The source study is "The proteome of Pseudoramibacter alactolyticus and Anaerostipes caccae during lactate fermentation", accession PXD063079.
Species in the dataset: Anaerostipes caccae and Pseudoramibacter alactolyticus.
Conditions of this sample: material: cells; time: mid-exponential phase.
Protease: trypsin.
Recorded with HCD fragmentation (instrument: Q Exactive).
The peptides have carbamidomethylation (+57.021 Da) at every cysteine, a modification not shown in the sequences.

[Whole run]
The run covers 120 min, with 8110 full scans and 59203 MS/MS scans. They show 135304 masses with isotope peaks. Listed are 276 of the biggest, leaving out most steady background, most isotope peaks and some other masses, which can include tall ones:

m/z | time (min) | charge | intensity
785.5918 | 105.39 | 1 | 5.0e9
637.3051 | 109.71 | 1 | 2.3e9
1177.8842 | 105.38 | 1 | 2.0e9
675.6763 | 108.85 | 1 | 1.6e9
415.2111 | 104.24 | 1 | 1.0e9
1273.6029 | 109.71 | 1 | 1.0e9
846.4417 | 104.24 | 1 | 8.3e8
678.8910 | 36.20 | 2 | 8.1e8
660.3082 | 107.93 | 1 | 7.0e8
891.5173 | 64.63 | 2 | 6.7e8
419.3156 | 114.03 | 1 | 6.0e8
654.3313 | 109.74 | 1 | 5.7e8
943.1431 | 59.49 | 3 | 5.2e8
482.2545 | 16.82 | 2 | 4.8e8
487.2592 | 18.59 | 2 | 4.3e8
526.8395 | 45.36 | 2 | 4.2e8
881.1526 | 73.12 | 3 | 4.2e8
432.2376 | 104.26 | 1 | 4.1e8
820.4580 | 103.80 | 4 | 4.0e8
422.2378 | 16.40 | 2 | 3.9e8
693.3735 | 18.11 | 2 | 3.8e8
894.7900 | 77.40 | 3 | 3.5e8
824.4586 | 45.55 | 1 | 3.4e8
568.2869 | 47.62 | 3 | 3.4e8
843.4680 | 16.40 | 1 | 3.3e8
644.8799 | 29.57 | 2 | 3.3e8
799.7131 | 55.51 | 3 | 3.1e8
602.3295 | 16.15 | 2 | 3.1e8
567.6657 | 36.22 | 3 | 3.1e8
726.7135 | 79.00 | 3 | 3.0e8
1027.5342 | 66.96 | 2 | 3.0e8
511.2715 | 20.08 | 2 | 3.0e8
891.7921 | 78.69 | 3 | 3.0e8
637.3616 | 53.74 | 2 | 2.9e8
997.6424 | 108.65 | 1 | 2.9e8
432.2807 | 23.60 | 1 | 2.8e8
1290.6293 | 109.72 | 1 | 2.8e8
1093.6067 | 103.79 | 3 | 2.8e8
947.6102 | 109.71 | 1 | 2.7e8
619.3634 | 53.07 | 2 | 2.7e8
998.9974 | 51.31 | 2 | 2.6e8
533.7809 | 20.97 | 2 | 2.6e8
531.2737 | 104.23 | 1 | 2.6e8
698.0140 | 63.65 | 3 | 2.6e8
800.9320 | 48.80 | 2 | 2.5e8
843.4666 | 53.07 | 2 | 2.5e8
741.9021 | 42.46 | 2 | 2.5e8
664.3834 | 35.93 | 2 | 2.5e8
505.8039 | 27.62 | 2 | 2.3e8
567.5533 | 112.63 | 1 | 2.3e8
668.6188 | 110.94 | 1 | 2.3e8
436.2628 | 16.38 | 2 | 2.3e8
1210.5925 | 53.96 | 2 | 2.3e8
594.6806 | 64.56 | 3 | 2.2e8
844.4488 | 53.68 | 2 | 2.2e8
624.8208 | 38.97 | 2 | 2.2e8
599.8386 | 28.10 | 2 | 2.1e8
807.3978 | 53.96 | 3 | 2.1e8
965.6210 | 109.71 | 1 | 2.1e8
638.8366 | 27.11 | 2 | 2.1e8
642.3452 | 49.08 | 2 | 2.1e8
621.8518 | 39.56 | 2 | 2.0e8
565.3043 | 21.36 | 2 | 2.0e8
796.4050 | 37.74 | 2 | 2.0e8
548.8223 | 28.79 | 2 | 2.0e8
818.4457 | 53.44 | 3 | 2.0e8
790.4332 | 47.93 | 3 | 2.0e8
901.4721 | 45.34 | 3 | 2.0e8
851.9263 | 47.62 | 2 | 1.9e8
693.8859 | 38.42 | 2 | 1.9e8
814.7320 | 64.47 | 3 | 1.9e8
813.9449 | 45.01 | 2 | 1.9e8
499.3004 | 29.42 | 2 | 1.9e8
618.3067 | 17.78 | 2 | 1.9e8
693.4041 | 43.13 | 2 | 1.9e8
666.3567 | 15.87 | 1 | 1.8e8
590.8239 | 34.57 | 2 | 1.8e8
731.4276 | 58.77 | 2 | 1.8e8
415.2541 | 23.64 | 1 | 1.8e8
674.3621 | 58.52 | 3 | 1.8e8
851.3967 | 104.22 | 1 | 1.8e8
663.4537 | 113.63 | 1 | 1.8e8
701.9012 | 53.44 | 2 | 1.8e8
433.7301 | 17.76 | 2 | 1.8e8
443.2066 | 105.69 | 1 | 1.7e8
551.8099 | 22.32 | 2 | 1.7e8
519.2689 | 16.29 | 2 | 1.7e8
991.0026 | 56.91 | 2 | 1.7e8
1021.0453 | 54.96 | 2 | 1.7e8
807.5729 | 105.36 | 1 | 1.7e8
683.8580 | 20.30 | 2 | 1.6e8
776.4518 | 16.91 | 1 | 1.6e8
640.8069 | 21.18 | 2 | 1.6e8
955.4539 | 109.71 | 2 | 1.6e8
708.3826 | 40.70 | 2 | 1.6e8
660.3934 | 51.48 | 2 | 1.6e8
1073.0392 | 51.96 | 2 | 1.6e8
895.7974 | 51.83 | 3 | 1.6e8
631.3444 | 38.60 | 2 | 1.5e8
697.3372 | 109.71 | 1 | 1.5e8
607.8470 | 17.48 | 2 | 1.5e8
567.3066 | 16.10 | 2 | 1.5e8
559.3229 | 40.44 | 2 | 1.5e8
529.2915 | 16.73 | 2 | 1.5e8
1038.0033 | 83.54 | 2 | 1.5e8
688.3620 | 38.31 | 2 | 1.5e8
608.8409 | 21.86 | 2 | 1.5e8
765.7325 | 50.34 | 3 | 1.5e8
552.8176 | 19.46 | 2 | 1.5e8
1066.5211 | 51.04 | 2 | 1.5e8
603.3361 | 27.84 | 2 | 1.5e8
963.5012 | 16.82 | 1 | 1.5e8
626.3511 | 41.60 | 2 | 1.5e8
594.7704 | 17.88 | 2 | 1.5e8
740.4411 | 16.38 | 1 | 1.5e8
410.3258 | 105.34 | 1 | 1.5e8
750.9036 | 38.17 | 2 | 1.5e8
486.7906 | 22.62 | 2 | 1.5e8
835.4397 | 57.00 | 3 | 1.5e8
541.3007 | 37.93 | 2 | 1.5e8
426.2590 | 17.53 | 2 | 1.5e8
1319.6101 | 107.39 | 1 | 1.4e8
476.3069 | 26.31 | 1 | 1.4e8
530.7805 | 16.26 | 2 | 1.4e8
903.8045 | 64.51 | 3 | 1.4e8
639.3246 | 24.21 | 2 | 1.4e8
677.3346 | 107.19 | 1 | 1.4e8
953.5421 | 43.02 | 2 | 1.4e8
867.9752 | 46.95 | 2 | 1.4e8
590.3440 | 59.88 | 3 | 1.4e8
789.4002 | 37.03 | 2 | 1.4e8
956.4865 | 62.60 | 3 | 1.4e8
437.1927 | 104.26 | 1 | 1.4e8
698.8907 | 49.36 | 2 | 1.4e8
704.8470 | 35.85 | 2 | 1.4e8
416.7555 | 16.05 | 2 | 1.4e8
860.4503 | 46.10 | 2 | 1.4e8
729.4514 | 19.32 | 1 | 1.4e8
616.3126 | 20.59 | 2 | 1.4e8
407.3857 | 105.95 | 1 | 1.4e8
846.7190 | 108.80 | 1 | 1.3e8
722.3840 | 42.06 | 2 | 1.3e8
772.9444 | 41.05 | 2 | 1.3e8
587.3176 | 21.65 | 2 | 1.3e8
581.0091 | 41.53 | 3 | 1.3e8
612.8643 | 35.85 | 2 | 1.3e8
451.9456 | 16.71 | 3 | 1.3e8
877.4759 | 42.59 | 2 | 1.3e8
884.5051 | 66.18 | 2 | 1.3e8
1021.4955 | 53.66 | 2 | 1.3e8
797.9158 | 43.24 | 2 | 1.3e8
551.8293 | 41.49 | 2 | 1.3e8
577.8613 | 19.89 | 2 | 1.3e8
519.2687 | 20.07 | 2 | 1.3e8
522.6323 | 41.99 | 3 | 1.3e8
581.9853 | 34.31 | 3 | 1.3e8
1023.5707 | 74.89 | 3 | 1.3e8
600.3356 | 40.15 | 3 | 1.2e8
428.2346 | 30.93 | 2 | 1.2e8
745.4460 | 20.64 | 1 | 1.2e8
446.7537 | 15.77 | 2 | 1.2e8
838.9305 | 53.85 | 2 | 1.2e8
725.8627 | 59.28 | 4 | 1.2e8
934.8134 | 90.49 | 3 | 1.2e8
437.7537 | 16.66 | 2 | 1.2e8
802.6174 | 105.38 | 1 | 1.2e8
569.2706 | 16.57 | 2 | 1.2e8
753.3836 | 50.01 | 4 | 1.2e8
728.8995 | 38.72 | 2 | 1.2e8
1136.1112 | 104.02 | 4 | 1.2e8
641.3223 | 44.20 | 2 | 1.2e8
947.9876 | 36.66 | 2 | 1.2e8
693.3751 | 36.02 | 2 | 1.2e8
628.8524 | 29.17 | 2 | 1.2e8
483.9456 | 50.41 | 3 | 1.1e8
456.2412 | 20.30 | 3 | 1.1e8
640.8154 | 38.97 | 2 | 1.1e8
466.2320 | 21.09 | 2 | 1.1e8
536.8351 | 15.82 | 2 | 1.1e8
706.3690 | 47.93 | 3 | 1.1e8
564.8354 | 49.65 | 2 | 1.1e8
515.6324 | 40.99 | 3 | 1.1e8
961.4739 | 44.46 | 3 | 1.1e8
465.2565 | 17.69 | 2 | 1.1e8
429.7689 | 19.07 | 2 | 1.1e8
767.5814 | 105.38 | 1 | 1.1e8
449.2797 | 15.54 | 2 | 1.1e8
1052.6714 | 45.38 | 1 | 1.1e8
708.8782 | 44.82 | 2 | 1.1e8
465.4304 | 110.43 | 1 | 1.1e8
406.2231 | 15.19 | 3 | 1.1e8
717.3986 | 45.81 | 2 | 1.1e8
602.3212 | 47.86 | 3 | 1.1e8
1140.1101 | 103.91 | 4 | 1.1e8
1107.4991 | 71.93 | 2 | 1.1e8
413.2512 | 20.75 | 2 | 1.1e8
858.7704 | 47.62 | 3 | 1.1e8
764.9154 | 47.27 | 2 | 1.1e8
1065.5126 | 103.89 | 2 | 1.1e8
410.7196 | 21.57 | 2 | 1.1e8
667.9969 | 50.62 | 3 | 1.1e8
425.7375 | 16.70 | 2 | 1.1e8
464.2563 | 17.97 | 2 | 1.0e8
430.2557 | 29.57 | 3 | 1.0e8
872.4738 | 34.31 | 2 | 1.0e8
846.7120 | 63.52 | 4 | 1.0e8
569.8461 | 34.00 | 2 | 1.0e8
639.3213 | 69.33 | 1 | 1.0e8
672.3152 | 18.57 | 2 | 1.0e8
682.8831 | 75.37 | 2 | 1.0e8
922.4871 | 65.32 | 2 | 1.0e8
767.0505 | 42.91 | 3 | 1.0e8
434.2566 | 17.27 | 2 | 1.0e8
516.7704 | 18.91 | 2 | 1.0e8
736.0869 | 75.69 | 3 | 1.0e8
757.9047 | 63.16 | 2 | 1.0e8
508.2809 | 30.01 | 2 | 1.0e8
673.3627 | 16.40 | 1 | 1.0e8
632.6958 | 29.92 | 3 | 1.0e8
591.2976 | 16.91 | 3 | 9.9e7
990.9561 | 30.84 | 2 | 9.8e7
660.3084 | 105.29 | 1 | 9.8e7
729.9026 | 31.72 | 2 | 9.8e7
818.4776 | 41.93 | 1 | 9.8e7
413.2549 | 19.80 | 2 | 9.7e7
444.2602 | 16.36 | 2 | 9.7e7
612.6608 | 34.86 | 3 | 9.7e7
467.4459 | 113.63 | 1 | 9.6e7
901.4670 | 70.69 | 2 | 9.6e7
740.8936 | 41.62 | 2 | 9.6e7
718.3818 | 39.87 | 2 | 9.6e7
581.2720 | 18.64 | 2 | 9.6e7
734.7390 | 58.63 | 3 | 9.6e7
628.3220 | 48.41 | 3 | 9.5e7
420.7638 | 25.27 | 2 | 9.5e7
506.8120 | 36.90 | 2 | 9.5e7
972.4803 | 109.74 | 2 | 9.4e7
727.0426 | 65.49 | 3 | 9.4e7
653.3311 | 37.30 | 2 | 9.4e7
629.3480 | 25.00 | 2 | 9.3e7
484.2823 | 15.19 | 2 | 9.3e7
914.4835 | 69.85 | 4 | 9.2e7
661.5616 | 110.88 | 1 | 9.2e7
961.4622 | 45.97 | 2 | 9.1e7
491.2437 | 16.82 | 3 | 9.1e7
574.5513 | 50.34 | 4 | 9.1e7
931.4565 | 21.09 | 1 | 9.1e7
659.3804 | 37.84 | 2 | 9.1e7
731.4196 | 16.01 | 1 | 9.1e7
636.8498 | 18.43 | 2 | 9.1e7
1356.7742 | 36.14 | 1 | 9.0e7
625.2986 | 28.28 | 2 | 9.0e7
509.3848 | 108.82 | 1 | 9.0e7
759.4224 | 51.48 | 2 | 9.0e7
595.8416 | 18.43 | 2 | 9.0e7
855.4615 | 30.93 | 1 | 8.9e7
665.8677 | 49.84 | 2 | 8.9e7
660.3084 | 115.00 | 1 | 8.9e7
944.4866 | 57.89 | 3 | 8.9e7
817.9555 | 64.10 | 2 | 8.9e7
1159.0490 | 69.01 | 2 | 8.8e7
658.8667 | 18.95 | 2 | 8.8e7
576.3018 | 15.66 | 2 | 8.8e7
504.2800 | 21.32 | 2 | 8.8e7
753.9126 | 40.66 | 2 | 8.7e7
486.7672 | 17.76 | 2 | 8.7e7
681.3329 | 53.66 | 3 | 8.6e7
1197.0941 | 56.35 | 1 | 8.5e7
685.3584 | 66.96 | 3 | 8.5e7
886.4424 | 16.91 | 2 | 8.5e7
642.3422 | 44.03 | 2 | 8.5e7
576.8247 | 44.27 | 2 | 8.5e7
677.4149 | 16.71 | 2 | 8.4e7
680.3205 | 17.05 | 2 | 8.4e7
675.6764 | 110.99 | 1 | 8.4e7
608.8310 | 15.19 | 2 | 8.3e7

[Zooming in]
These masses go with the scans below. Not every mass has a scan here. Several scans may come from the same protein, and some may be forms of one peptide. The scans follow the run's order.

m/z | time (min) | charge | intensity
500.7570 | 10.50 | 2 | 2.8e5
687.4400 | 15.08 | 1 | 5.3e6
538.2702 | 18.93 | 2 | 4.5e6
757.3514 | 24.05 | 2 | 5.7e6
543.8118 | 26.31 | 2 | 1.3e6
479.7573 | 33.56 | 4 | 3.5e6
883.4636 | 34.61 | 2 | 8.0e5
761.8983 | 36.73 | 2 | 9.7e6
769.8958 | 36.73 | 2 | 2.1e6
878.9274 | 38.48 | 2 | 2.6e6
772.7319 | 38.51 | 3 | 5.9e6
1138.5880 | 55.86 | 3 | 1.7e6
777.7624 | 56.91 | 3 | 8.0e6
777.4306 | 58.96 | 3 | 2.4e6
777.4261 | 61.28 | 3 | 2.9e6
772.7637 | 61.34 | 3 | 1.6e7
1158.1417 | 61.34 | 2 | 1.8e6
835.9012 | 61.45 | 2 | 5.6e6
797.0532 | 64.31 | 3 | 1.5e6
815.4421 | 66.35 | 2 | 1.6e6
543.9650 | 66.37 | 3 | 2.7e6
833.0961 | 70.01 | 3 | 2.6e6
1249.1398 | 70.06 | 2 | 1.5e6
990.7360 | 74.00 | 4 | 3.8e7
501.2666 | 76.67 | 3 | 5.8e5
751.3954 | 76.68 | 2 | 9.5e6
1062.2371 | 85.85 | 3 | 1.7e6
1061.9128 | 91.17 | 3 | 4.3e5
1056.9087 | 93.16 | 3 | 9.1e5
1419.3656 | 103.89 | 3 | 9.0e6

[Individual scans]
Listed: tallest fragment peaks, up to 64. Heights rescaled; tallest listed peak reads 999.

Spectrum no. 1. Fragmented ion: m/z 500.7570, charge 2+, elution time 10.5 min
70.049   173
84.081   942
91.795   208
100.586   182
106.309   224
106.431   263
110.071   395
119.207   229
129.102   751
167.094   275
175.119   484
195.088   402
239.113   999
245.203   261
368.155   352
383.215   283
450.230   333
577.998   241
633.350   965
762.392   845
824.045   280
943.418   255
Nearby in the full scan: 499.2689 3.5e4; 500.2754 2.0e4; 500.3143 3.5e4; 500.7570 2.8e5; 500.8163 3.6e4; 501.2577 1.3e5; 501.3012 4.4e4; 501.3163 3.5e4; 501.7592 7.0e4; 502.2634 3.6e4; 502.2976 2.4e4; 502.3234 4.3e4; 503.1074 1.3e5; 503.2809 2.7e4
Peptide call: THEHLAHR, almost certain, 99%
Protein: Barstar (Barnase inhibitor) (HMP0721_1724, E6MI19)
Assigned peaks:
175.119: y1 +R
383.215: y3 +AH
633.350: y5 +HL
762.392: y6 +E
450.230: y7²⁺ +H
239.113: b2 +TH
368.155: b3 +E
110.071: H immonium

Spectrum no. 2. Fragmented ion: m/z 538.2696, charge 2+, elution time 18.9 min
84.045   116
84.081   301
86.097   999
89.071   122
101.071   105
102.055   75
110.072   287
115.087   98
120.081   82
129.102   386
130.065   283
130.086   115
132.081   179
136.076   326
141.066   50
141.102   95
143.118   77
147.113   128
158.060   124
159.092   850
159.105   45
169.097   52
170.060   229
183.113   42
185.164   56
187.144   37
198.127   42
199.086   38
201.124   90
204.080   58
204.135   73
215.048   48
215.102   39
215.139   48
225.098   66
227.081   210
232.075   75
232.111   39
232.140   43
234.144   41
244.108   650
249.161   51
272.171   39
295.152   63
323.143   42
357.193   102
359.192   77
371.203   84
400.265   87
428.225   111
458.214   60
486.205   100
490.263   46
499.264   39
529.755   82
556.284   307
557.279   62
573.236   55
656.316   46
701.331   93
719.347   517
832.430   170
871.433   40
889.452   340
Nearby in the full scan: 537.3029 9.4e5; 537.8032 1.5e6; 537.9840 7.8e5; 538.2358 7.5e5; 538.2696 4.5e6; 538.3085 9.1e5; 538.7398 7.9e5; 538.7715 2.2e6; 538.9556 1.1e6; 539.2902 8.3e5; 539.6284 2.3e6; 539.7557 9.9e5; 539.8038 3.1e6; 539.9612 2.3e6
Peptide call: WGIYGAGHSK, almost certain, 99%
Protein: Ribulose bisphosphate carboxylase large chain, catalytic domain protein (HMP0721_0955, E6MG22)
Assigned peaks:
147.113: y1 +K
234.144: y2 +S
371.203: y3 +H
428.225: y4 +G
499.264: y5 +A
556.284: y6 +G
719.347: y7 +Y
832.430: y8 +I
889.452: y9 +G
244.108: b2 +WG
357.193: b3 +I
129.102: y1-H2O
130.086: y1-NH3
701.331: y7-H2O
529.755: p-NH3²⁺
225.098: internal HS
323.143: internal GAGH
84.081: K-NH3 immonium
86.097: L/I immonium
110.072: H immonium
136.076: Y immonium
159.092: W immonium

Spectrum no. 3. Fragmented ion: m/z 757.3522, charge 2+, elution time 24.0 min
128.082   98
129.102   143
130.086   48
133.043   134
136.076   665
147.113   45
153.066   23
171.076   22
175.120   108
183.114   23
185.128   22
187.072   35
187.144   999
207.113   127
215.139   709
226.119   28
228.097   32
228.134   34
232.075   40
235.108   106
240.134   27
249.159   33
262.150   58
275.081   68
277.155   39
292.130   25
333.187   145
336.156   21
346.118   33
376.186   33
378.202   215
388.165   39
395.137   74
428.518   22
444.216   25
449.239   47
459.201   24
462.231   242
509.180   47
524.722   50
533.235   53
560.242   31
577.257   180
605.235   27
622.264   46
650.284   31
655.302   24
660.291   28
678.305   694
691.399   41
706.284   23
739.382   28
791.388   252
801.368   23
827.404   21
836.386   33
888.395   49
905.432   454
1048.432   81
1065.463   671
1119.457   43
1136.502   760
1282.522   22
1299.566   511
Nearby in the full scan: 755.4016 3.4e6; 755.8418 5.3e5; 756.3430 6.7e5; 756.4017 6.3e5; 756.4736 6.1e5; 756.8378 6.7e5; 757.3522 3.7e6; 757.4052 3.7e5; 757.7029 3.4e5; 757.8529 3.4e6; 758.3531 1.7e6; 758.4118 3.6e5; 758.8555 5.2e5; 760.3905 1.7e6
Peptide call: TLYACNITDEASR, almost certain, 99%
Protein: Ribulose bisphosphate carboxylase large chain, catalytic domain protein (HMP0721_0955, E6MG22)
Assigned peaks:
175.120: y1 +R
262.150: y2 +S
333.187: y3 +A
462.231: y4 +E
577.257: y5 +D
678.305: y6 +T
791.388: y7 +I
905.432: y8 +N
1065.463: y9 +C
533.235: y9²⁺
1136.502: y10 +A
1299.566: y11 +Y
650.284: y11²⁺
215.139: b2 +TL
378.202: b3 +Y
449.239: b4 +A
444.216: y4-H2O
660.291: y6-H2O
1048.432: y9-NH3
524.722: y9-NH3²⁺
560.242: y10-NH3²⁺
706.284: b6-NH3
187.144: a2
207.113: internal YA-CO
228.134: internal NI
232.075: internal AC
235.108: internal YA
249.159: internal LY-CO
275.081: internal CN
277.155: internal LY
346.118: internal ACN
388.165: internal CNI
395.137: internal YAC
459.201: internal ACNI
509.180: internal YACN
133.043: C(cam) immonium
136.076: Y immonium

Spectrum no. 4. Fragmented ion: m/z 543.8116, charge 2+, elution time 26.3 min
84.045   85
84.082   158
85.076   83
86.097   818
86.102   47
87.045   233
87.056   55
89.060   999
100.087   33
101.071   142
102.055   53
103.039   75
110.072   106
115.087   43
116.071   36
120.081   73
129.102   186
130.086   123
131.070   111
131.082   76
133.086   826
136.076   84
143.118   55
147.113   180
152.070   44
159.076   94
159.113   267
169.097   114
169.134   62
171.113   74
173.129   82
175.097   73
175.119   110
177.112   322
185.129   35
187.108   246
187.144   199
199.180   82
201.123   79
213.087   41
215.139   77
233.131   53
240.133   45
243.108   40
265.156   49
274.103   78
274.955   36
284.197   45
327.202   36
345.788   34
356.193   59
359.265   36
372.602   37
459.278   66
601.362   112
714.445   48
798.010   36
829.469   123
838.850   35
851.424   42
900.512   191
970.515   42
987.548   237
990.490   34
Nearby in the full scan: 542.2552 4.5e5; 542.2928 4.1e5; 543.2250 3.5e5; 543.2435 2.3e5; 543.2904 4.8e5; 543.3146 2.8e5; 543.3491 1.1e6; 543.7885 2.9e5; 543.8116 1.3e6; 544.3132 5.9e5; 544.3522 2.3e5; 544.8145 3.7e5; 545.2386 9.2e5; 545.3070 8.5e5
Peptide call: VSADINQLVK, almost certain, 99%
Protein: Phospho-2-dehydro-3-deoxyheptonate aldolase (HMP0721_0994, E6MG61)
Assigned peaks:
147.113: y1 +K
359.265: y3 +LV
601.362: y5 +NQ
714.445: y6 +I
829.469: y7 +D
900.512: y8 +A
987.548: y9 +S
187.108: b2 +VS
129.102: y1-H2O
130.086: y1-NH3
970.515: y9-NH3
169.097: b2-H2O
240.133: b3-H2O
159.113: a2
274.103: internal SAD
356.193: internal INQ
84.045: Q-NH3 immonium
84.082: K-NH3 immonium
86.097: L/I immonium
87.056: N immonium
101.071: Q immonium

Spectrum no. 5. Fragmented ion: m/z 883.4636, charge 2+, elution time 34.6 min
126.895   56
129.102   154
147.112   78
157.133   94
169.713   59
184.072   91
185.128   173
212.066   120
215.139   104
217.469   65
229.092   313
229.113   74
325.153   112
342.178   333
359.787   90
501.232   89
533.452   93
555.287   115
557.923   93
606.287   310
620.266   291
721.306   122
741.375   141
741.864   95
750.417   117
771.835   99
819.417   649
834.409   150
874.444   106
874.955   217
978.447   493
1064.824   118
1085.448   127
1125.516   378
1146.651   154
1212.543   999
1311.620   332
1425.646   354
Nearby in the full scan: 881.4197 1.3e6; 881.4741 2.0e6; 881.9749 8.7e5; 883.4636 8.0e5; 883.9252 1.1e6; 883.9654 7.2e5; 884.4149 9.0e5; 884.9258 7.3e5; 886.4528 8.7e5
Peptide call: unidentified

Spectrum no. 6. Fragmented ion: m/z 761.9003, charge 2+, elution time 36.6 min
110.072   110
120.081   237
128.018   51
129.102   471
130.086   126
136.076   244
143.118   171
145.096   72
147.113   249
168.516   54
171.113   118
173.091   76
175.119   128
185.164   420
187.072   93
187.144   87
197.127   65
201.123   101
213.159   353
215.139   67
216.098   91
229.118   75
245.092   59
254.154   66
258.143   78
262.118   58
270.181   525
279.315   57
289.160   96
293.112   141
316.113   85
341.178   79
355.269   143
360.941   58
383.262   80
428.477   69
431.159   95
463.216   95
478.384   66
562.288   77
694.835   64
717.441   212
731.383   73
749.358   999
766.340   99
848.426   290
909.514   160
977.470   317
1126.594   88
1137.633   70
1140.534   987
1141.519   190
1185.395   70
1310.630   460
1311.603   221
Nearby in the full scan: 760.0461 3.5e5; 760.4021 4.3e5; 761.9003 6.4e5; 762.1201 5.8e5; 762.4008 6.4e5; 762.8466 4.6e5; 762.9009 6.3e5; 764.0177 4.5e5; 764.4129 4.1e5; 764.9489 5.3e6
Peptide call: VIGIYEVPAYENR, almost certain, 99%
Protein: Ribulose bisphosphate carboxylase large chain, catalytic domain protein (HMP0721_0955, E6MG22)
Assigned peaks:
175.119: y1 +R
289.160: y2 +N
749.358: y6
848.426: y7 +V
977.470: y8 +E
1140.534: y9 +Y
1310.630: y11 +GI
213.159: b2 +VI
270.181: b3 +G
383.262: b4 +I
185.164: a2
355.269: a4
143.118: internal IG-CO
171.113: internal IG
197.127: internal VP
201.123: internal EV-CO
229.118: internal EV
293.112: internal YE
463.216: internal GIYE
136.076: Y immonium

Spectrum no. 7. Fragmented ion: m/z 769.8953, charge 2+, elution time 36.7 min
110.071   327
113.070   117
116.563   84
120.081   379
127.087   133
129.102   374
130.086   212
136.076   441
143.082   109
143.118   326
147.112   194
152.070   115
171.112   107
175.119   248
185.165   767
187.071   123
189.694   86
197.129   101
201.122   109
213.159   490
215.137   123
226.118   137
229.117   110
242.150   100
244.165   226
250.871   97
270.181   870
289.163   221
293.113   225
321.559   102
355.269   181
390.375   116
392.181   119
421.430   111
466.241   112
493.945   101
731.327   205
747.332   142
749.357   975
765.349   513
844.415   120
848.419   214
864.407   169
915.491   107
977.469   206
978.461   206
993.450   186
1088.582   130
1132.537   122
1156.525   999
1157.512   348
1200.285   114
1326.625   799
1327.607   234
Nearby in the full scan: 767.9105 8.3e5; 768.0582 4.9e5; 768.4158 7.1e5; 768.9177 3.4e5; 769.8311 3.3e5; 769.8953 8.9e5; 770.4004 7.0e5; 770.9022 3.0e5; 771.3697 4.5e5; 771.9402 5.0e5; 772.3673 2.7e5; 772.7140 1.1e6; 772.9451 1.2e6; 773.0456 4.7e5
Compared with scan 6, this peptide measures about 15.99 Da heavier. Recurring here: that scan's b2, b3, y1 and y2. Moved by the same mass: scan 6's y6 to 765.349, y7 to 864.407, y8 to 993.450, y9 to 1156.525, y11 to 1326.625.
Peptide call: VIGIYEVP[Oxidation]AYENR, about even, 60%
Protein: Ribulose bisphosphate carboxylase large chain, catalytic domain protein (HMP0721_0955, E6MG22), if the peptide is right
Assigned peaks:
175.119: y1 +R
289.163: y2 +N
765.349: y6
864.407: y7 +V
993.450: y8 +E
1156.525: y9 +Y
1326.625: y11 +GI
213.159: b2 +VI
270.181: b3 +G
747.332: y6-H2O
185.165: a2
143.118: internal IG-CO
171.112: internal IG
201.122: internal EV-CO
229.117: internal EV
293.113: internal YE
392.181: internal YEV
136.076: Y immonium

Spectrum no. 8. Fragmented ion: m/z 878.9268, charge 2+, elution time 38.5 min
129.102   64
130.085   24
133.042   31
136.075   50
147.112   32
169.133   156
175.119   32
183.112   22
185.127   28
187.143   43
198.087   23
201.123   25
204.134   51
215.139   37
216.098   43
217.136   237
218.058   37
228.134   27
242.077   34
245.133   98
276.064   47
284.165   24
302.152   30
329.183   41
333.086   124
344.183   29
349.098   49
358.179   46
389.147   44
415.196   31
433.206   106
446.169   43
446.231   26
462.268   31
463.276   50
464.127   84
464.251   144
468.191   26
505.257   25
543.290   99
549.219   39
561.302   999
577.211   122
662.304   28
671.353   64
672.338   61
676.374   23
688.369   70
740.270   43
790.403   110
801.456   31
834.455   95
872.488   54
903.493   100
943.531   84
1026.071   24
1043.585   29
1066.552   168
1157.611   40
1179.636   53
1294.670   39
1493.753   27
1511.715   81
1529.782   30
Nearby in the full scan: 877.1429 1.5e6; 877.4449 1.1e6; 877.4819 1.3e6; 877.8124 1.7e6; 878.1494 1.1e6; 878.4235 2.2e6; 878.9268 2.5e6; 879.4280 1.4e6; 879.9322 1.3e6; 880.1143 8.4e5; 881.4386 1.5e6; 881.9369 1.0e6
Peptide call: IMGCDIYLTQPPYGK with an M+1 precursor, almost certain, 99%
Protein: Ribulose bisphosphate carboxylase large chain, catalytic domain protein (HMP0721_0955, E6MG22)
Assigned peaks:
147.112: y1 +K
204.134: y2 +G
464.251: y4 +PY
561.302: y5 +P
790.403: y7 +TQ
903.493: y8 +L
1066.552: y9 +Y
1179.636: y10 +I
1294.670: y11 +D
1511.715: y13 +GC
245.133: b2 +IM
302.152: b3 +G
577.211: b5 +CD
129.102: y1-H2O
130.085: y1-NH3
672.338: y6-NH3
217.136: a2
187.143: internal LT-CO
215.139: internal LT
218.058: internal GC
276.064: internal CD
333.086: internal GCD
349.098: internal MGC
389.147: internal CDI
415.196: internal PPYG
446.169: internal GCDI
464.127: internal MGCD
133.042: C(cam) immonium
136.075: Y immonium

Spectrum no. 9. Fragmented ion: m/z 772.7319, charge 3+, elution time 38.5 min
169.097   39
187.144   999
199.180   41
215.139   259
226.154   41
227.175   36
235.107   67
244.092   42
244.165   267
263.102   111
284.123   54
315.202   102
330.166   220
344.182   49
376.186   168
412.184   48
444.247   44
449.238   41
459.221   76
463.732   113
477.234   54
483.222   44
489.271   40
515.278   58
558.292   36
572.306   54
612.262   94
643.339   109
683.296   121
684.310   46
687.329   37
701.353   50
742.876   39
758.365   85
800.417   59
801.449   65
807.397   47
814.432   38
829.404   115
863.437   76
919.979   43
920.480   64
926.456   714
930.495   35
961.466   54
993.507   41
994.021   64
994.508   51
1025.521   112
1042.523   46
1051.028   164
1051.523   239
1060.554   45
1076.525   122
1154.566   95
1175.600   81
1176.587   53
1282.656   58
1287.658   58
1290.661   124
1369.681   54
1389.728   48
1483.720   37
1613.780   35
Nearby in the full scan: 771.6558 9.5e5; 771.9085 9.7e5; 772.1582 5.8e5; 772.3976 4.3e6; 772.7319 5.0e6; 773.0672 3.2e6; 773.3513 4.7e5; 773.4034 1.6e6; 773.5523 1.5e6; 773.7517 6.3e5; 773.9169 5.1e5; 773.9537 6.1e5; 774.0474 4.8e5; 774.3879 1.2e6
Peptide call: unidentified

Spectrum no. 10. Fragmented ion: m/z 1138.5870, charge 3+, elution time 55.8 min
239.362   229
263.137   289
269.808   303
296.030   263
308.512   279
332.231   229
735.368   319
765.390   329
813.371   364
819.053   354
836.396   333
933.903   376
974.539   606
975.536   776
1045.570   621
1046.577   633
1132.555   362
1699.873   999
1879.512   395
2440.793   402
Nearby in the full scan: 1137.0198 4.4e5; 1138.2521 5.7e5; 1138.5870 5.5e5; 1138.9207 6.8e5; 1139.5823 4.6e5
Peptide call: LIGTNSDVSGPIEQGIMPGCGALVAPIEMATGKK with an M+2 precursor, about even, 55%
Protein: Putative HAD hydrolase, TIGR01457 family (HMP0721_2249, E6MJR4), if the peptide is right
Assigned peaks:
332.231: y3 +GKK
974.539: y9
1045.570: y10 +A
1699.873: y17
975.536: y9 isotope
1046.577: y10 isotope

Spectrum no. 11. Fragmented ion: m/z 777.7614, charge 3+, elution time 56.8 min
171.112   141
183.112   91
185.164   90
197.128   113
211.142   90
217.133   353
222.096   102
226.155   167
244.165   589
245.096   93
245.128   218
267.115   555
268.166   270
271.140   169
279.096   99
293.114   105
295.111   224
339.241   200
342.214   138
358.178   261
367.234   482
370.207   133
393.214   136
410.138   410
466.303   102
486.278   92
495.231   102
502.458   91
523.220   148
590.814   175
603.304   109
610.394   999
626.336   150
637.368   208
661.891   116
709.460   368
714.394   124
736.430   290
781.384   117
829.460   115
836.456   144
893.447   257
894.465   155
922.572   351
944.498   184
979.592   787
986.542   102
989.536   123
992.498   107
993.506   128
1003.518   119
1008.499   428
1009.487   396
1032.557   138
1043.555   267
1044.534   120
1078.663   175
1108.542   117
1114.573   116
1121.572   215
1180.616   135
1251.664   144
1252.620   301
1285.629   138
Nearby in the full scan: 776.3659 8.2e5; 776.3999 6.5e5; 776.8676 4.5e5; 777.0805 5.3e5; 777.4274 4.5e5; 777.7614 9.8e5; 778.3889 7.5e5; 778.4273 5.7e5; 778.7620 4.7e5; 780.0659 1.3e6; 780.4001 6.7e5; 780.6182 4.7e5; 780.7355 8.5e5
Peptide call: MYDIKPM[Oxidation]LPFVGGGVVPGLVPK with an M+1 precursor, highly likely, 85%; alternatively MYDIKP[Oxidation]MLPFVGGGVVPGLVPK with an M+1 precursor, less likely, 5%
The doubt is over which residue is modified.
Protein: Ribulose bisphosphate carboxylase large chain, catalytic domain protein (HMP0721_0955, E6MG22)
Assigned peaks under the best match:
244.165: y2 +PK
610.394: y6
709.460: y7 +V
922.572: y10 +GGV
979.592: y11 +G
1078.663: y12 +V
661.891: y14²⁺ +PF
295.111: b2 +MY
410.138: b3 +D
523.220: b4 +I
1252.620: b10
226.155: y2-H2O
267.115: a2
495.231: a4
268.166: internal PGL
271.140: internal VGGG
339.241: internal IKP
358.178: internal PM[Oxidation]L
367.234: internal VPGL
486.278: internal IKPM[Oxidation]

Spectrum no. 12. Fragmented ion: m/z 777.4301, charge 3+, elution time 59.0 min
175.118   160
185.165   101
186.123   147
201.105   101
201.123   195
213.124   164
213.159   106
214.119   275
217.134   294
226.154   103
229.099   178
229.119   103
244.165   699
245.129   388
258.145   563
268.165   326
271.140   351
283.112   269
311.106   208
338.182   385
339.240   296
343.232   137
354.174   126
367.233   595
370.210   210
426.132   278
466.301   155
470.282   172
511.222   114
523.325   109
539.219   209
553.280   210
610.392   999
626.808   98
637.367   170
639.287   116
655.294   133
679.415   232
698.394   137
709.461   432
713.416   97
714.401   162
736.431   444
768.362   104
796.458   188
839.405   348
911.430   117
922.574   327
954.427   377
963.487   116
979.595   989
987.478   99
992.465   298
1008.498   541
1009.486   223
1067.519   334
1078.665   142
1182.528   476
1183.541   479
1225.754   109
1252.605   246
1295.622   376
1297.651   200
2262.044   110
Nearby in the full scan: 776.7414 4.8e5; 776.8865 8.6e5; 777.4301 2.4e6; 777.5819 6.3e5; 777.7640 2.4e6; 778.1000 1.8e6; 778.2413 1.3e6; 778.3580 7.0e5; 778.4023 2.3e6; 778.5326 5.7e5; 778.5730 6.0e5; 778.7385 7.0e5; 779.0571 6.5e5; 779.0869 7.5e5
Peptide call: M[Oxidation]YDIKPMLPFVGGGVVPGLVPK, almost certain, 99%
Protein: Ribulose bisphosphate carboxylase large chain, catalytic domain protein (HMP0721_0955, E6MG22)
Assigned peaks:
244.165: y2 +PK
343.232: y3 +V
610.392: y6 +PGL
709.461: y7 +V
922.574: y10 +GGV
979.595: y11 +G
1078.665: y12 +V
311.106: b2 +M[Oxidation]Y
426.132: b3 +D
539.219: b4 +I
1008.498: b8
553.280: b9²⁺ +P
1252.605: b10 +F
626.808: b10²⁺
226.154: y2-H2O
283.112: a2
511.222: a4
214.119: internal VGG
268.165: internal PGL
271.140: internal VGGG
339.240: internal IKP
367.233: internal VPGL
470.282: internal IKPM

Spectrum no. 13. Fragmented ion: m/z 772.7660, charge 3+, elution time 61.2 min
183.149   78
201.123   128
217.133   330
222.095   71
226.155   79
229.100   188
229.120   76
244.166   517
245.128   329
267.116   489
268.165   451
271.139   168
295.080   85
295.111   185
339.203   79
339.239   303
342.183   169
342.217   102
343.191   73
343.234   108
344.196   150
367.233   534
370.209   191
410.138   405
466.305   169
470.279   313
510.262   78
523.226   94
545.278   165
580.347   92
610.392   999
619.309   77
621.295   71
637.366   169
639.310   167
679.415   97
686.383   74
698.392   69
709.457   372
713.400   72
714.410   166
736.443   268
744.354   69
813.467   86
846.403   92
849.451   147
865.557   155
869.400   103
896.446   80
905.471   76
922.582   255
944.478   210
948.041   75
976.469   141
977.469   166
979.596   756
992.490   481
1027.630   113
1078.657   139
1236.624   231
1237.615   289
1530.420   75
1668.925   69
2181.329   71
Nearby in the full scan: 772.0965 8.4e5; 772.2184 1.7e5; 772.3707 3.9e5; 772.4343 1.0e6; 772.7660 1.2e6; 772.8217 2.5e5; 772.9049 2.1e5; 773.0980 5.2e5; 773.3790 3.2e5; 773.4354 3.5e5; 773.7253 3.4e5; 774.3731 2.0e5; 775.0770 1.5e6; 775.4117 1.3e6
Peptide call: MYDIKPMLPFVGGGVVPGLVPK with an M+2 precursor, almost certain, 99%
Protein: Ribulose bisphosphate carboxylase large chain, catalytic domain protein (HMP0721_0955, E6MG22)
Assigned peaks:
244.166: y2 +PK
343.234: y3 +V
610.392: y6 +PGL
709.457: y7 +V
865.557: y9 +GV
922.582: y10 +G
979.596: y11 +G
1078.657: y12 +V
295.111: b2 +MY
410.138: b3 +D
523.226: b4 +I
992.490: b8
545.278: b9²⁺ +P
1236.624: b10 +F
226.155: y2-H2O
267.116: a2
201.123: internal DI-CO
217.133: internal PF-CO
229.100: internal PM
229.120: internal DI
245.128: internal PF
268.165: internal PGL
271.139: internal VGGG
339.239: internal IKP
342.183: internal PML
344.196: internal PFV
367.233: internal VPGL
470.279: internal IKPM

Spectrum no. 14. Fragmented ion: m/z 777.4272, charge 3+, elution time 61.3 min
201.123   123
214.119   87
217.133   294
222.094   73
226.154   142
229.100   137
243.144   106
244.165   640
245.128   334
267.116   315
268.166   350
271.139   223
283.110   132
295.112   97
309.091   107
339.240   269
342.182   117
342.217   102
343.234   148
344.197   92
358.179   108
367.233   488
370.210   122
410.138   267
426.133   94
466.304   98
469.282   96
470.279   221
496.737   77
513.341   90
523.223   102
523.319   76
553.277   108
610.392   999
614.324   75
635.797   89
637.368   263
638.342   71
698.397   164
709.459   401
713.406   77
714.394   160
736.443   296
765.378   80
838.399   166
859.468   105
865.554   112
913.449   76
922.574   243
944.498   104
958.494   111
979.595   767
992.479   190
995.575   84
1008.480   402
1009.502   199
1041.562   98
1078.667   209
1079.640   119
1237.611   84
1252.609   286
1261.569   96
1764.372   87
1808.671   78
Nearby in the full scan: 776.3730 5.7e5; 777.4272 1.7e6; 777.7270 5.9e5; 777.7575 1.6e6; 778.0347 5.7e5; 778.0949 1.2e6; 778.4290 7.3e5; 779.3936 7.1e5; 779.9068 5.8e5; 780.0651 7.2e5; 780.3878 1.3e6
The same precursor as scan 12, but 2 min later. A modification may sit on another residue here, which would move the fragments between the two sites. Shared peaks include scan 12's b10, y2, y3, y6, y7, y10, y11 and y12.
Peptide call: MYDIKPM[Oxidation]LPFVGGGVVPGLVPK, almost certain, 99%
Protein: Ribulose bisphosphate carboxylase large chain, catalytic domain protein (HMP0721_0955, E6MG22)
Assigned peaks:
244.165: y2 +PK
343.234: y3 +V
513.341: y5 +GL
610.392: y6 +P
709.459: y7 +V
865.554: y9 +GV
922.574: y10 +G
979.595: y11 +G
1078.667: y12 +V
295.112: b2 +MY
410.138: b3 +D
523.223: b4 +I
1008.480: b8
553.277: b9²⁺ +P
1252.609: b10 +F
226.154: y2-H2O
944.498: b8-CH4SO
267.116: a2
214.119: internal VGG
217.133: internal PF-CO
245.128: internal PF
268.166: internal PGL
271.139: internal VGGG
339.240: internal IKP
344.197: internal PFV
358.179: internal PM[Oxidation]L
367.233: internal VPGL

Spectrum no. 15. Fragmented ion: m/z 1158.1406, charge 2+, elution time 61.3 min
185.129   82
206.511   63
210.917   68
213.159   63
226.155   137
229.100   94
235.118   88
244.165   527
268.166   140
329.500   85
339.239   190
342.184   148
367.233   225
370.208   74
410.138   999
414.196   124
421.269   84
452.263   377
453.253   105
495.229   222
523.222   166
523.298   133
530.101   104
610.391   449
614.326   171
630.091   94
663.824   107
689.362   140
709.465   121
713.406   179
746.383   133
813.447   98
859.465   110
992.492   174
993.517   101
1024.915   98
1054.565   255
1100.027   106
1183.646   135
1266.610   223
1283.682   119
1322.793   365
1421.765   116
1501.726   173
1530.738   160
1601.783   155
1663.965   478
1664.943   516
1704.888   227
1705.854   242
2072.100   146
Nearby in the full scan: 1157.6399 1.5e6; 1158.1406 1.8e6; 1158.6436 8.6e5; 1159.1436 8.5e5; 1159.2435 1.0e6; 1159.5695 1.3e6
Peptide call: MYDIKPMLPFVGGGVVPGLVPK with an M+1 precursor, highly likely, 90%
Protein: Ribulose bisphosphate carboxylase large chain, catalytic domain protein (HMP0721_0955, E6MG22)
Assigned peaks:
244.165: y2 +PK
610.391: y6
709.465: y7 +V
1322.793: y14
1663.965: y17 +PML
410.138: b3 +MYD
523.222: b4 +I
992.492: b8
1704.888: b16
226.155: y2-H2O
495.229: a4
268.166: internal PGL
339.239: internal IKP
342.184: internal PML
367.233: internal VPGL

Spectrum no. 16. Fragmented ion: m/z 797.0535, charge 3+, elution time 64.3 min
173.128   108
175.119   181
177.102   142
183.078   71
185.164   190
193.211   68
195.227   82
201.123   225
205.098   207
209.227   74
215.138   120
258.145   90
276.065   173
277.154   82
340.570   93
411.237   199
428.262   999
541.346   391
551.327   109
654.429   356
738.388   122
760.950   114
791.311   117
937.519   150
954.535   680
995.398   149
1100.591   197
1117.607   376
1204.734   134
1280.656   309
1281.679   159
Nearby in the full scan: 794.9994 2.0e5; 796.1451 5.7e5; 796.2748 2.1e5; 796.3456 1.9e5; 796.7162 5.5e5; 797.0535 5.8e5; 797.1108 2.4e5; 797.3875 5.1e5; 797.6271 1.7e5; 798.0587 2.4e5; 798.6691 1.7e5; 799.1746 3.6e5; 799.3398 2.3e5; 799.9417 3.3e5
Peptide call: GFICDMDGVIYYGNELLPGVR with an M+1 precursor, highly likely, 90%
Protein: Putative HAD hydrolase, TIGR01457 family (HMP0721_2249, E6MJR4)
Assigned peaks:
175.119: y1 +R
428.262: y4 +PGV
541.346: y5 +L
654.429: y6 +L
954.535: y9 +GNE
1117.607: y10 +Y
1280.656: y11 +Y
205.098: b2 +GF
995.398: b9
411.237: y4-NH3
937.519: y9-NH3
177.102: a2
276.065: internal CD
277.154: internal IY

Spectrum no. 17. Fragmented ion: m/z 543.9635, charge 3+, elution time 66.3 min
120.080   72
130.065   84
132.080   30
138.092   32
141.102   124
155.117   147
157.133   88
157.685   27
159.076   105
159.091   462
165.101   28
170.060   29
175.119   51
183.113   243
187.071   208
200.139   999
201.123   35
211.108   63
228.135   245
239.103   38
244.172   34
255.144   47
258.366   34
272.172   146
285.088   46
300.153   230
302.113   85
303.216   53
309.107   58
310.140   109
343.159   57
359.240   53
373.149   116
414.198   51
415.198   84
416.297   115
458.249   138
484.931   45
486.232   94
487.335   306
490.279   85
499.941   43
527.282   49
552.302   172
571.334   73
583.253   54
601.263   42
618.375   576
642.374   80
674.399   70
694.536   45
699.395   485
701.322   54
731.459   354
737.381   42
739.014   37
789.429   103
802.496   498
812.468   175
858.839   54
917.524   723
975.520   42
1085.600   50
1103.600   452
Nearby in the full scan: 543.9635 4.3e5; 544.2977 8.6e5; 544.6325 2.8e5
Peptide call: NLDALWDALMAIRK, almost certain, 99%
Protein: Barstar (Barnase inhibitor) (HMP0721_1724, E6MI19)
Assigned peaks:
303.216: y2 +RK
416.297: y3 +I
487.335: y4 +A
244.172: y4²⁺
618.375: y5 +M
731.459: y6 +L
802.496: y7 +A
917.524: y8 +D
1103.600: y9 +W
552.302: y9²⁺
228.135: b2 +NL
343.159: b3 +D
414.198: b4 +A
527.282: b5 +L
1085.600: y9-H2O
211.108: b2-NH3
200.139: a2
159.076: internal DA-CO
187.071: internal DA
300.153: internal LDA
302.113: internal WD
373.149: internal WDA
415.198: internal LWD
486.232: internal DALW
159.091: W immonium

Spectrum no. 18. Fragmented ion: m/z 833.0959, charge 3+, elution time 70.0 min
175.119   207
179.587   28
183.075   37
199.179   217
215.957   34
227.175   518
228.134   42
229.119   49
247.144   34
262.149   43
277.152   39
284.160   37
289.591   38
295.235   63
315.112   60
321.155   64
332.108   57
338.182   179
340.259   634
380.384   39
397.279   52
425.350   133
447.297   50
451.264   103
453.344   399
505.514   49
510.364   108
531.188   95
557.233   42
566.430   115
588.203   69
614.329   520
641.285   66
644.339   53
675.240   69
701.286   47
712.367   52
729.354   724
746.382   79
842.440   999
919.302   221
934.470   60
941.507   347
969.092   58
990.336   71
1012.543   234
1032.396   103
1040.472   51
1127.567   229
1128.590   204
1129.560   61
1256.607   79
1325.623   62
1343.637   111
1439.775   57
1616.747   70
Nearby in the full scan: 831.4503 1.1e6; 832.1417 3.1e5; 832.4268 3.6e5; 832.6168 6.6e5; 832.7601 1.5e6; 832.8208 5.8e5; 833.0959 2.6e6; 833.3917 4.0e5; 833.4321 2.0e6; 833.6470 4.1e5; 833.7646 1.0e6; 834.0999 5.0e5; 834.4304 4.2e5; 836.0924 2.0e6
Peptide call: LLLIIGPCSADSEDAVLDYLYR with an M+1 precursor, almost certain, 99%
Protein: Phospho-2-dehydro-3-deoxyheptonate aldolase (HMP0721_0994, E6MG61)
Assigned peaks:
175.119: y1 +R
338.182: y2 +Y
451.264: y3 +L
614.329: y4 +Y
729.354: y5 +D
842.440: y6 +L
941.507: y7 +V
1012.543: y8 +A
1127.567: y9 +D
1256.607: y10 +E
1343.637: y11 +S
1616.747: y14 +SAD
227.175: b2 +LL
340.259: b3 +L
453.344: b4 +I
566.430: b5 +I
321.155: y2-NH3
1325.623: y11-H2O
199.179: a2
425.350: a4
229.119: internal LD
277.152: internal YL
315.112: internal GPC
332.108: internal DSE
397.279: internal LIIG
531.188: internal PCSAD

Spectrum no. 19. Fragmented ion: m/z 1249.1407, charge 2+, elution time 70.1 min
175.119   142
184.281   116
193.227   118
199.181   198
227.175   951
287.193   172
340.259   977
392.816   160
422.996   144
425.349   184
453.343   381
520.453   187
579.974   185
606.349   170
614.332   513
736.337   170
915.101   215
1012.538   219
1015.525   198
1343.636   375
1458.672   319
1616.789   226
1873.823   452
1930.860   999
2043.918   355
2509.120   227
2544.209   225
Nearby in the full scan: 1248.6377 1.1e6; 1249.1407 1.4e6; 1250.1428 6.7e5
Peptide call: LLLIIGPCSADSEDAVLDYLYR with an M+1 precursor, highly likely, 90%
Protein: Phospho-2-dehydro-3-deoxyheptonate aldolase (HMP0721_0994, E6MG61)
Assigned peaks:
175.119: y1 +R
614.332: y4 +YLY
1012.538: y8
1343.636: y11 +SED
1458.672: y12 +D
1873.823: y16
1930.860: y17 +G
2043.918: y18 +I
227.175: b2 +LL
340.259: b3 +L
453.343: b4 +I
199.181: a2
425.349: a4

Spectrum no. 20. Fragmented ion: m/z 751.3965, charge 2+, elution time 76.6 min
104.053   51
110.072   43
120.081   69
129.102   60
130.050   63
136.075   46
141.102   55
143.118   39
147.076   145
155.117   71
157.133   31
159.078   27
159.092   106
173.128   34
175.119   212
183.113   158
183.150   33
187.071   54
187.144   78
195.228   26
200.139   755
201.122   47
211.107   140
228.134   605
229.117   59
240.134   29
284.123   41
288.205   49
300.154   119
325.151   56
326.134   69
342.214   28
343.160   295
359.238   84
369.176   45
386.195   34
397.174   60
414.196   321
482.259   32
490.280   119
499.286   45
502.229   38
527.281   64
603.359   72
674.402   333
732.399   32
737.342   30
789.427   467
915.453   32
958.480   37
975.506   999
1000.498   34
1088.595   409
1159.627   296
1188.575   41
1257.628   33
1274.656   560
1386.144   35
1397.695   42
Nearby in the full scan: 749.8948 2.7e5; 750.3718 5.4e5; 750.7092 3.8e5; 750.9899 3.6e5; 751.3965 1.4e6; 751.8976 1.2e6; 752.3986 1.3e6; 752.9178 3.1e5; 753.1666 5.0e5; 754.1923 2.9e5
Against scan 17, this peptide measures about 128.09 Da lighter. The peaks in common include that scan's b2, b3, b4 and b5. Moved by the same mass: that scan's y3 to 288.205 (y2 here), y4 to 359.238 (y3 here), y5 to 490.280 (y4 here), y6 to 603.359 (y5 here), y7 to 674.402 (y6 here).
Peptide call: NLDALWDALMAIR, almost certain, 99%
Protein: Barstar (Barnase inhibitor) (HMP0721_1724, E6MI19)
Assigned peaks:
175.119: y1 +R
288.205: y2 +I
359.238: y3 +A
490.280: y4 +M
603.359: y5 +L
674.402: y6 +A
789.427: y7 +D
975.506: y8 +W
1088.595: y9 +L
1159.627: y10 +A
1274.656: y11 +D
228.134: b2 +NL
343.160: b3 +D
414.196: b4 +A
527.281: b5 +L
342.214: y3-NH3
958.480: y8-NH3
1257.628: y11-NH3
211.107: b2-NH3
325.151: b3-H2O
326.134: b3-NH3
397.174: b4-NH3
200.139: a2
499.286: a5
159.078: internal DA-CO
187.071: internal DA
201.122: internal LD-CO
229.117: internal LD
300.154: internal LDA
104.053: M immonium
159.092: W immonium

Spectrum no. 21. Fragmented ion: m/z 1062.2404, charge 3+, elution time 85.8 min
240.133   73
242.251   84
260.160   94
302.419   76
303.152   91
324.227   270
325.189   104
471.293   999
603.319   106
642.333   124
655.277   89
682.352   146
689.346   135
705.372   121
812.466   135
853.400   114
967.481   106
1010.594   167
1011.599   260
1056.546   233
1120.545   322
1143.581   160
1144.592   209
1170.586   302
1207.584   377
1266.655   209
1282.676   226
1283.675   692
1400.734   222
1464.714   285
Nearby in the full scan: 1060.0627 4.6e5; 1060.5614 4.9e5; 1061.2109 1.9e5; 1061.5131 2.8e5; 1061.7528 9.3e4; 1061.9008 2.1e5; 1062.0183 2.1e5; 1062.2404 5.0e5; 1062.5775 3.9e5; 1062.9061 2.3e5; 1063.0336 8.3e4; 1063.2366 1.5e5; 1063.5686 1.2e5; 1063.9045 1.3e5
Peptide call: IGFPVANIENNLPLLIGSISGNIMSM[Oxidation]PNLK with an M+2 precursor, less likely, 20%; alternatively IGFPVANIEN[Deamidated]NLPLLIGSISGNIMSM[Oxidation]PNLK with an M+1 precursor, less likely, 15%; alternatively IGFPVANIEDNIPLLIGSISGNIMSM[Oxidation]PNLK with an M+1 precursor, less likely, 10%; alternatively IGFPVANIENN[Deamidated]LPLLIGSISGNIMSM[Oxidation]PNLK with an M+1 precursor, less likely, 5%
Protein: Ribulose bisphosphate carboxylase large chain, catalytic domain protein (HMP0721_0955, E6MG22), if the peptide is right
Assigned peaks under the best match:
471.293: y4
1120.545: y10
1207.584: y11 +S
1464.714: y14 +GSI
812.466: b8
1282.676: b12
1056.546: y10-CH4SO
1143.581: y11-CH4SO
682.352: b7-NH3
324.227: internal LPL
325.189: internal NLP
1144.592: y11-CH4SO isotope
1283.675: b12 isotope

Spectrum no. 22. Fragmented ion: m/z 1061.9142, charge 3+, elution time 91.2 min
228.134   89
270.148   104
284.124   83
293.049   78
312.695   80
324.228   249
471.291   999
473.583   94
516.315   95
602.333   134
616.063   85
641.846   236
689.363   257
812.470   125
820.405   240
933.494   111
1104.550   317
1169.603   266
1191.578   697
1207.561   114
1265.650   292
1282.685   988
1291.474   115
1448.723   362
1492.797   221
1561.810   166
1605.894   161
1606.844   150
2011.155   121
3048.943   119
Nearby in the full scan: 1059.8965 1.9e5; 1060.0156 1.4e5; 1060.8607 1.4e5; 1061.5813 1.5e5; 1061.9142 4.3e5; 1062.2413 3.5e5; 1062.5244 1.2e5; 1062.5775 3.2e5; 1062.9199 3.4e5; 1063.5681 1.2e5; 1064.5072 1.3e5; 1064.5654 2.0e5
Peptide call: IGFPVANIENNLP[Oxidation]LLIGSISGNIMSMPNLK with an M+1 precursor, highly likely, 90%
Protein: Ribulose bisphosphate carboxylase large chain, catalytic domain protein (HMP0721_0955, E6MG22)
Assigned peaks:
471.291: y4
602.333: y5 +M
689.363: y6 +S
820.405: y7 +M
933.494: y8 +I
1104.550: y10 +GN
1191.578: y11 +S
1448.723: y14 +GSI
1561.810: y15 +I
812.470: b8
1169.603: b11 +ENN
1282.685: b12 +L
1265.650: b12-NH3
228.134: internal NI

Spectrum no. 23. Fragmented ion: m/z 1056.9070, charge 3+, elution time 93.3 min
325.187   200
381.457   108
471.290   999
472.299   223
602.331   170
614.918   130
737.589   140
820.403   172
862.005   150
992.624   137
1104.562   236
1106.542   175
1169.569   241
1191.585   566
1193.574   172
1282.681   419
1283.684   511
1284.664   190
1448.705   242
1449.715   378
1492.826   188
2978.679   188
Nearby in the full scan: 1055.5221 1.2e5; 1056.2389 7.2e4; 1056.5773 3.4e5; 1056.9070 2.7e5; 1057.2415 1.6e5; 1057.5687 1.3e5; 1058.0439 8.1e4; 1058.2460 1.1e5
Peptide call: IGFPVANIENNLPLLIGSISGNIMSMPNLK with an M+2 precursor, highly likely, 90%
Protein: Ribulose bisphosphate carboxylase large chain, catalytic domain protein (HMP0721_0955, E6MG22)
Assigned peaks:
471.290: y4
602.331: y5 +M
820.403: y7 +MS
1104.562: y10 +GNI
1191.585: y11 +S
1448.705: y14 +GSI
1282.681: b12
1492.826: b14 +PL
325.187: internal NLP
1283.684: b12 isotope
1449.715: y14 isotope

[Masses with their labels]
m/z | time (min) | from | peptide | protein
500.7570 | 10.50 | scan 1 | THEHLAHR | Barstar (Barnase inhibitor) (E6MI19)
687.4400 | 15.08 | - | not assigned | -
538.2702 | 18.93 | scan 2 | WGIYGAGHSK | Ribulose bisphosphate carboxylase large chain, catalytic domain protein (E6MG22)
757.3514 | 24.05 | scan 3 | TLYACNITDEASR | Ribulose bisphosphate carboxylase large chain, catalytic domain protein (E6MG22)
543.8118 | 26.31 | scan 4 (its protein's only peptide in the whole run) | VSADINQLVK | Phospho-2-dehydro-3-deoxyheptonate aldolase (E6MG61) (rests on one peptide)
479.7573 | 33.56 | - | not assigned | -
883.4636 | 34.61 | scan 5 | not assigned | -
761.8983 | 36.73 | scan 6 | VIGIYEVPAYENR | Ribulose bisphosphate carboxylase large chain, catalytic domain protein (E6MG22)
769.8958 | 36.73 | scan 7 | VIGIYEVP[Oxidation]AYENR (uncertain) | Ribulose bisphosphate carboxylase large chain, catalytic domain protein (E6MG22), if the peptide is right
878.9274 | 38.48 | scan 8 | IMGCDIYLTQPPYGK with an M+1 precursor | Ribulose bisphosphate carboxylase large chain, catalytic domain protein (E6MG22)
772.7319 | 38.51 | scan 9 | not assigned | -
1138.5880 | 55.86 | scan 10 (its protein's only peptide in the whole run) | LIGTNSDVSGPIEQGIMPGCGALVAPIEMATGKK with an M+2 precursor (uncertain) | Putative HAD hydrolase, TIGR01457 family (E6MJR4), if the peptide is right (rests on one peptide)
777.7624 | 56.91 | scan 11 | MYDIKPM[Oxidation]LPFVGGGVVPGLVPK with an M+1 precursor (site uncertain) | Ribulose bisphosphate carboxylase large chain, catalytic domain protein (E6MG22)
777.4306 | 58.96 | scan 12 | M[Oxidation]YDIKPMLPFVGGGVVPGLVPK | Ribulose bisphosphate carboxylase large chain, catalytic domain protein (E6MG22)
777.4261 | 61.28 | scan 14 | MYDIKPM[Oxidation]LPFVGGGVVPGLVPK | Ribulose bisphosphate carboxylase large chain, catalytic domain protein (E6MG22)
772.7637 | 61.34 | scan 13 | MYDIKPMLPFVGGGVVPGLVPK with an M+2 precursor | Ribulose bisphosphate carboxylase large chain, catalytic domain protein (E6MG22)
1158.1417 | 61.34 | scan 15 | MYDIKPMLPFVGGGVVPGLVPK with an M+1 precursor | Ribulose bisphosphate carboxylase large chain, catalytic domain protein (E6MG22)
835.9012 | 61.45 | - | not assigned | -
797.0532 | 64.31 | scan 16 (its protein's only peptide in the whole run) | GFICDMDGVIYYGNELLPGVR with an M+1 precursor | Putative HAD hydrolase, TIGR01457 family (E6MJR4) (rests on one peptide)
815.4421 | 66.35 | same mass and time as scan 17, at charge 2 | NLDALWDALMAIRK | Barstar (Barnase inhibitor) (E6MI19)
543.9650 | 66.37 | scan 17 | NLDALWDALMAIRK | Barstar (Barnase inhibitor) (E6MI19)
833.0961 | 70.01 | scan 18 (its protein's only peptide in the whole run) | LLLIIGPCSADSEDAVLDYLYR with an M+1 precursor | Phospho-2-dehydro-3-deoxyheptonate aldolase (E6MG61) (rests on one peptide)
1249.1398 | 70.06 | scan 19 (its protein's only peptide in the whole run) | LLLIIGPCSADSEDAVLDYLYR with an M+1 precursor | Phospho-2-dehydro-3-deoxyheptonate aldolase (E6MG61) (rests on one peptide)
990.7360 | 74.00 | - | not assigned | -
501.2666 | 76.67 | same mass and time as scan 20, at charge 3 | NLDALWDALMAIR | Barstar (Barnase inhibitor) (E6MI19)
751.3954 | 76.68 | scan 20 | NLDALWDALMAIR | Barstar (Barnase inhibitor) (E6MI19)
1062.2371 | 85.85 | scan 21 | IGFPVANIENNLPLLIGSISGNIMSM[Oxidation]PNLK with an M+2 precursor (only a guess) | Ribulose bisphosphate carboxylase large chain, catalytic domain protein (E6MG22), if the peptide is right
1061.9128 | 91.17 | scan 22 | IGFPVANIENNLP[Oxidation]LLIGSISGNIMSMPNLK with an M+1 precursor | Ribulose bisphosphate carboxylase large chain, catalytic domain protein (E6MG22)
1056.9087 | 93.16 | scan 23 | IGFPVANIENNLPLLIGSISGNIMSMPNLK with an M+2 precursor | Ribulose bisphosphate carboxylase large chain, catalytic domain protein (E6MG22)
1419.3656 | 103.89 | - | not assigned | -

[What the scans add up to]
- Scans 1, 17 and 20: 3 peptides of Barstar (Barnase inhibitor) (HMP0721_1724, E6MI19). These scans cover residues 17-24 and 34-47 of its 91 residues.
- Scans 2, 3, 6, 8, 11, 12, 13, 14, 15, 22 and 23: 6 peptides of Ribulose bisphosphate carboxylase large chain, catalytic domain protein (HMP0721_0955, E6MG22). These scans cover residues 73-85, 104-133, 236-248, 318-332, 351-372 and 434-443 of its 448 residues. Scans 7 and 21 may belong here too.
- Scans 4, 18 and 19: 2 peptides of Phospho-2-dehydro-3-deoxyheptonate aldolase (HMP0721_0994, E6MG61). These scans cover residues 52-73 and 294-303 of its 348 residues.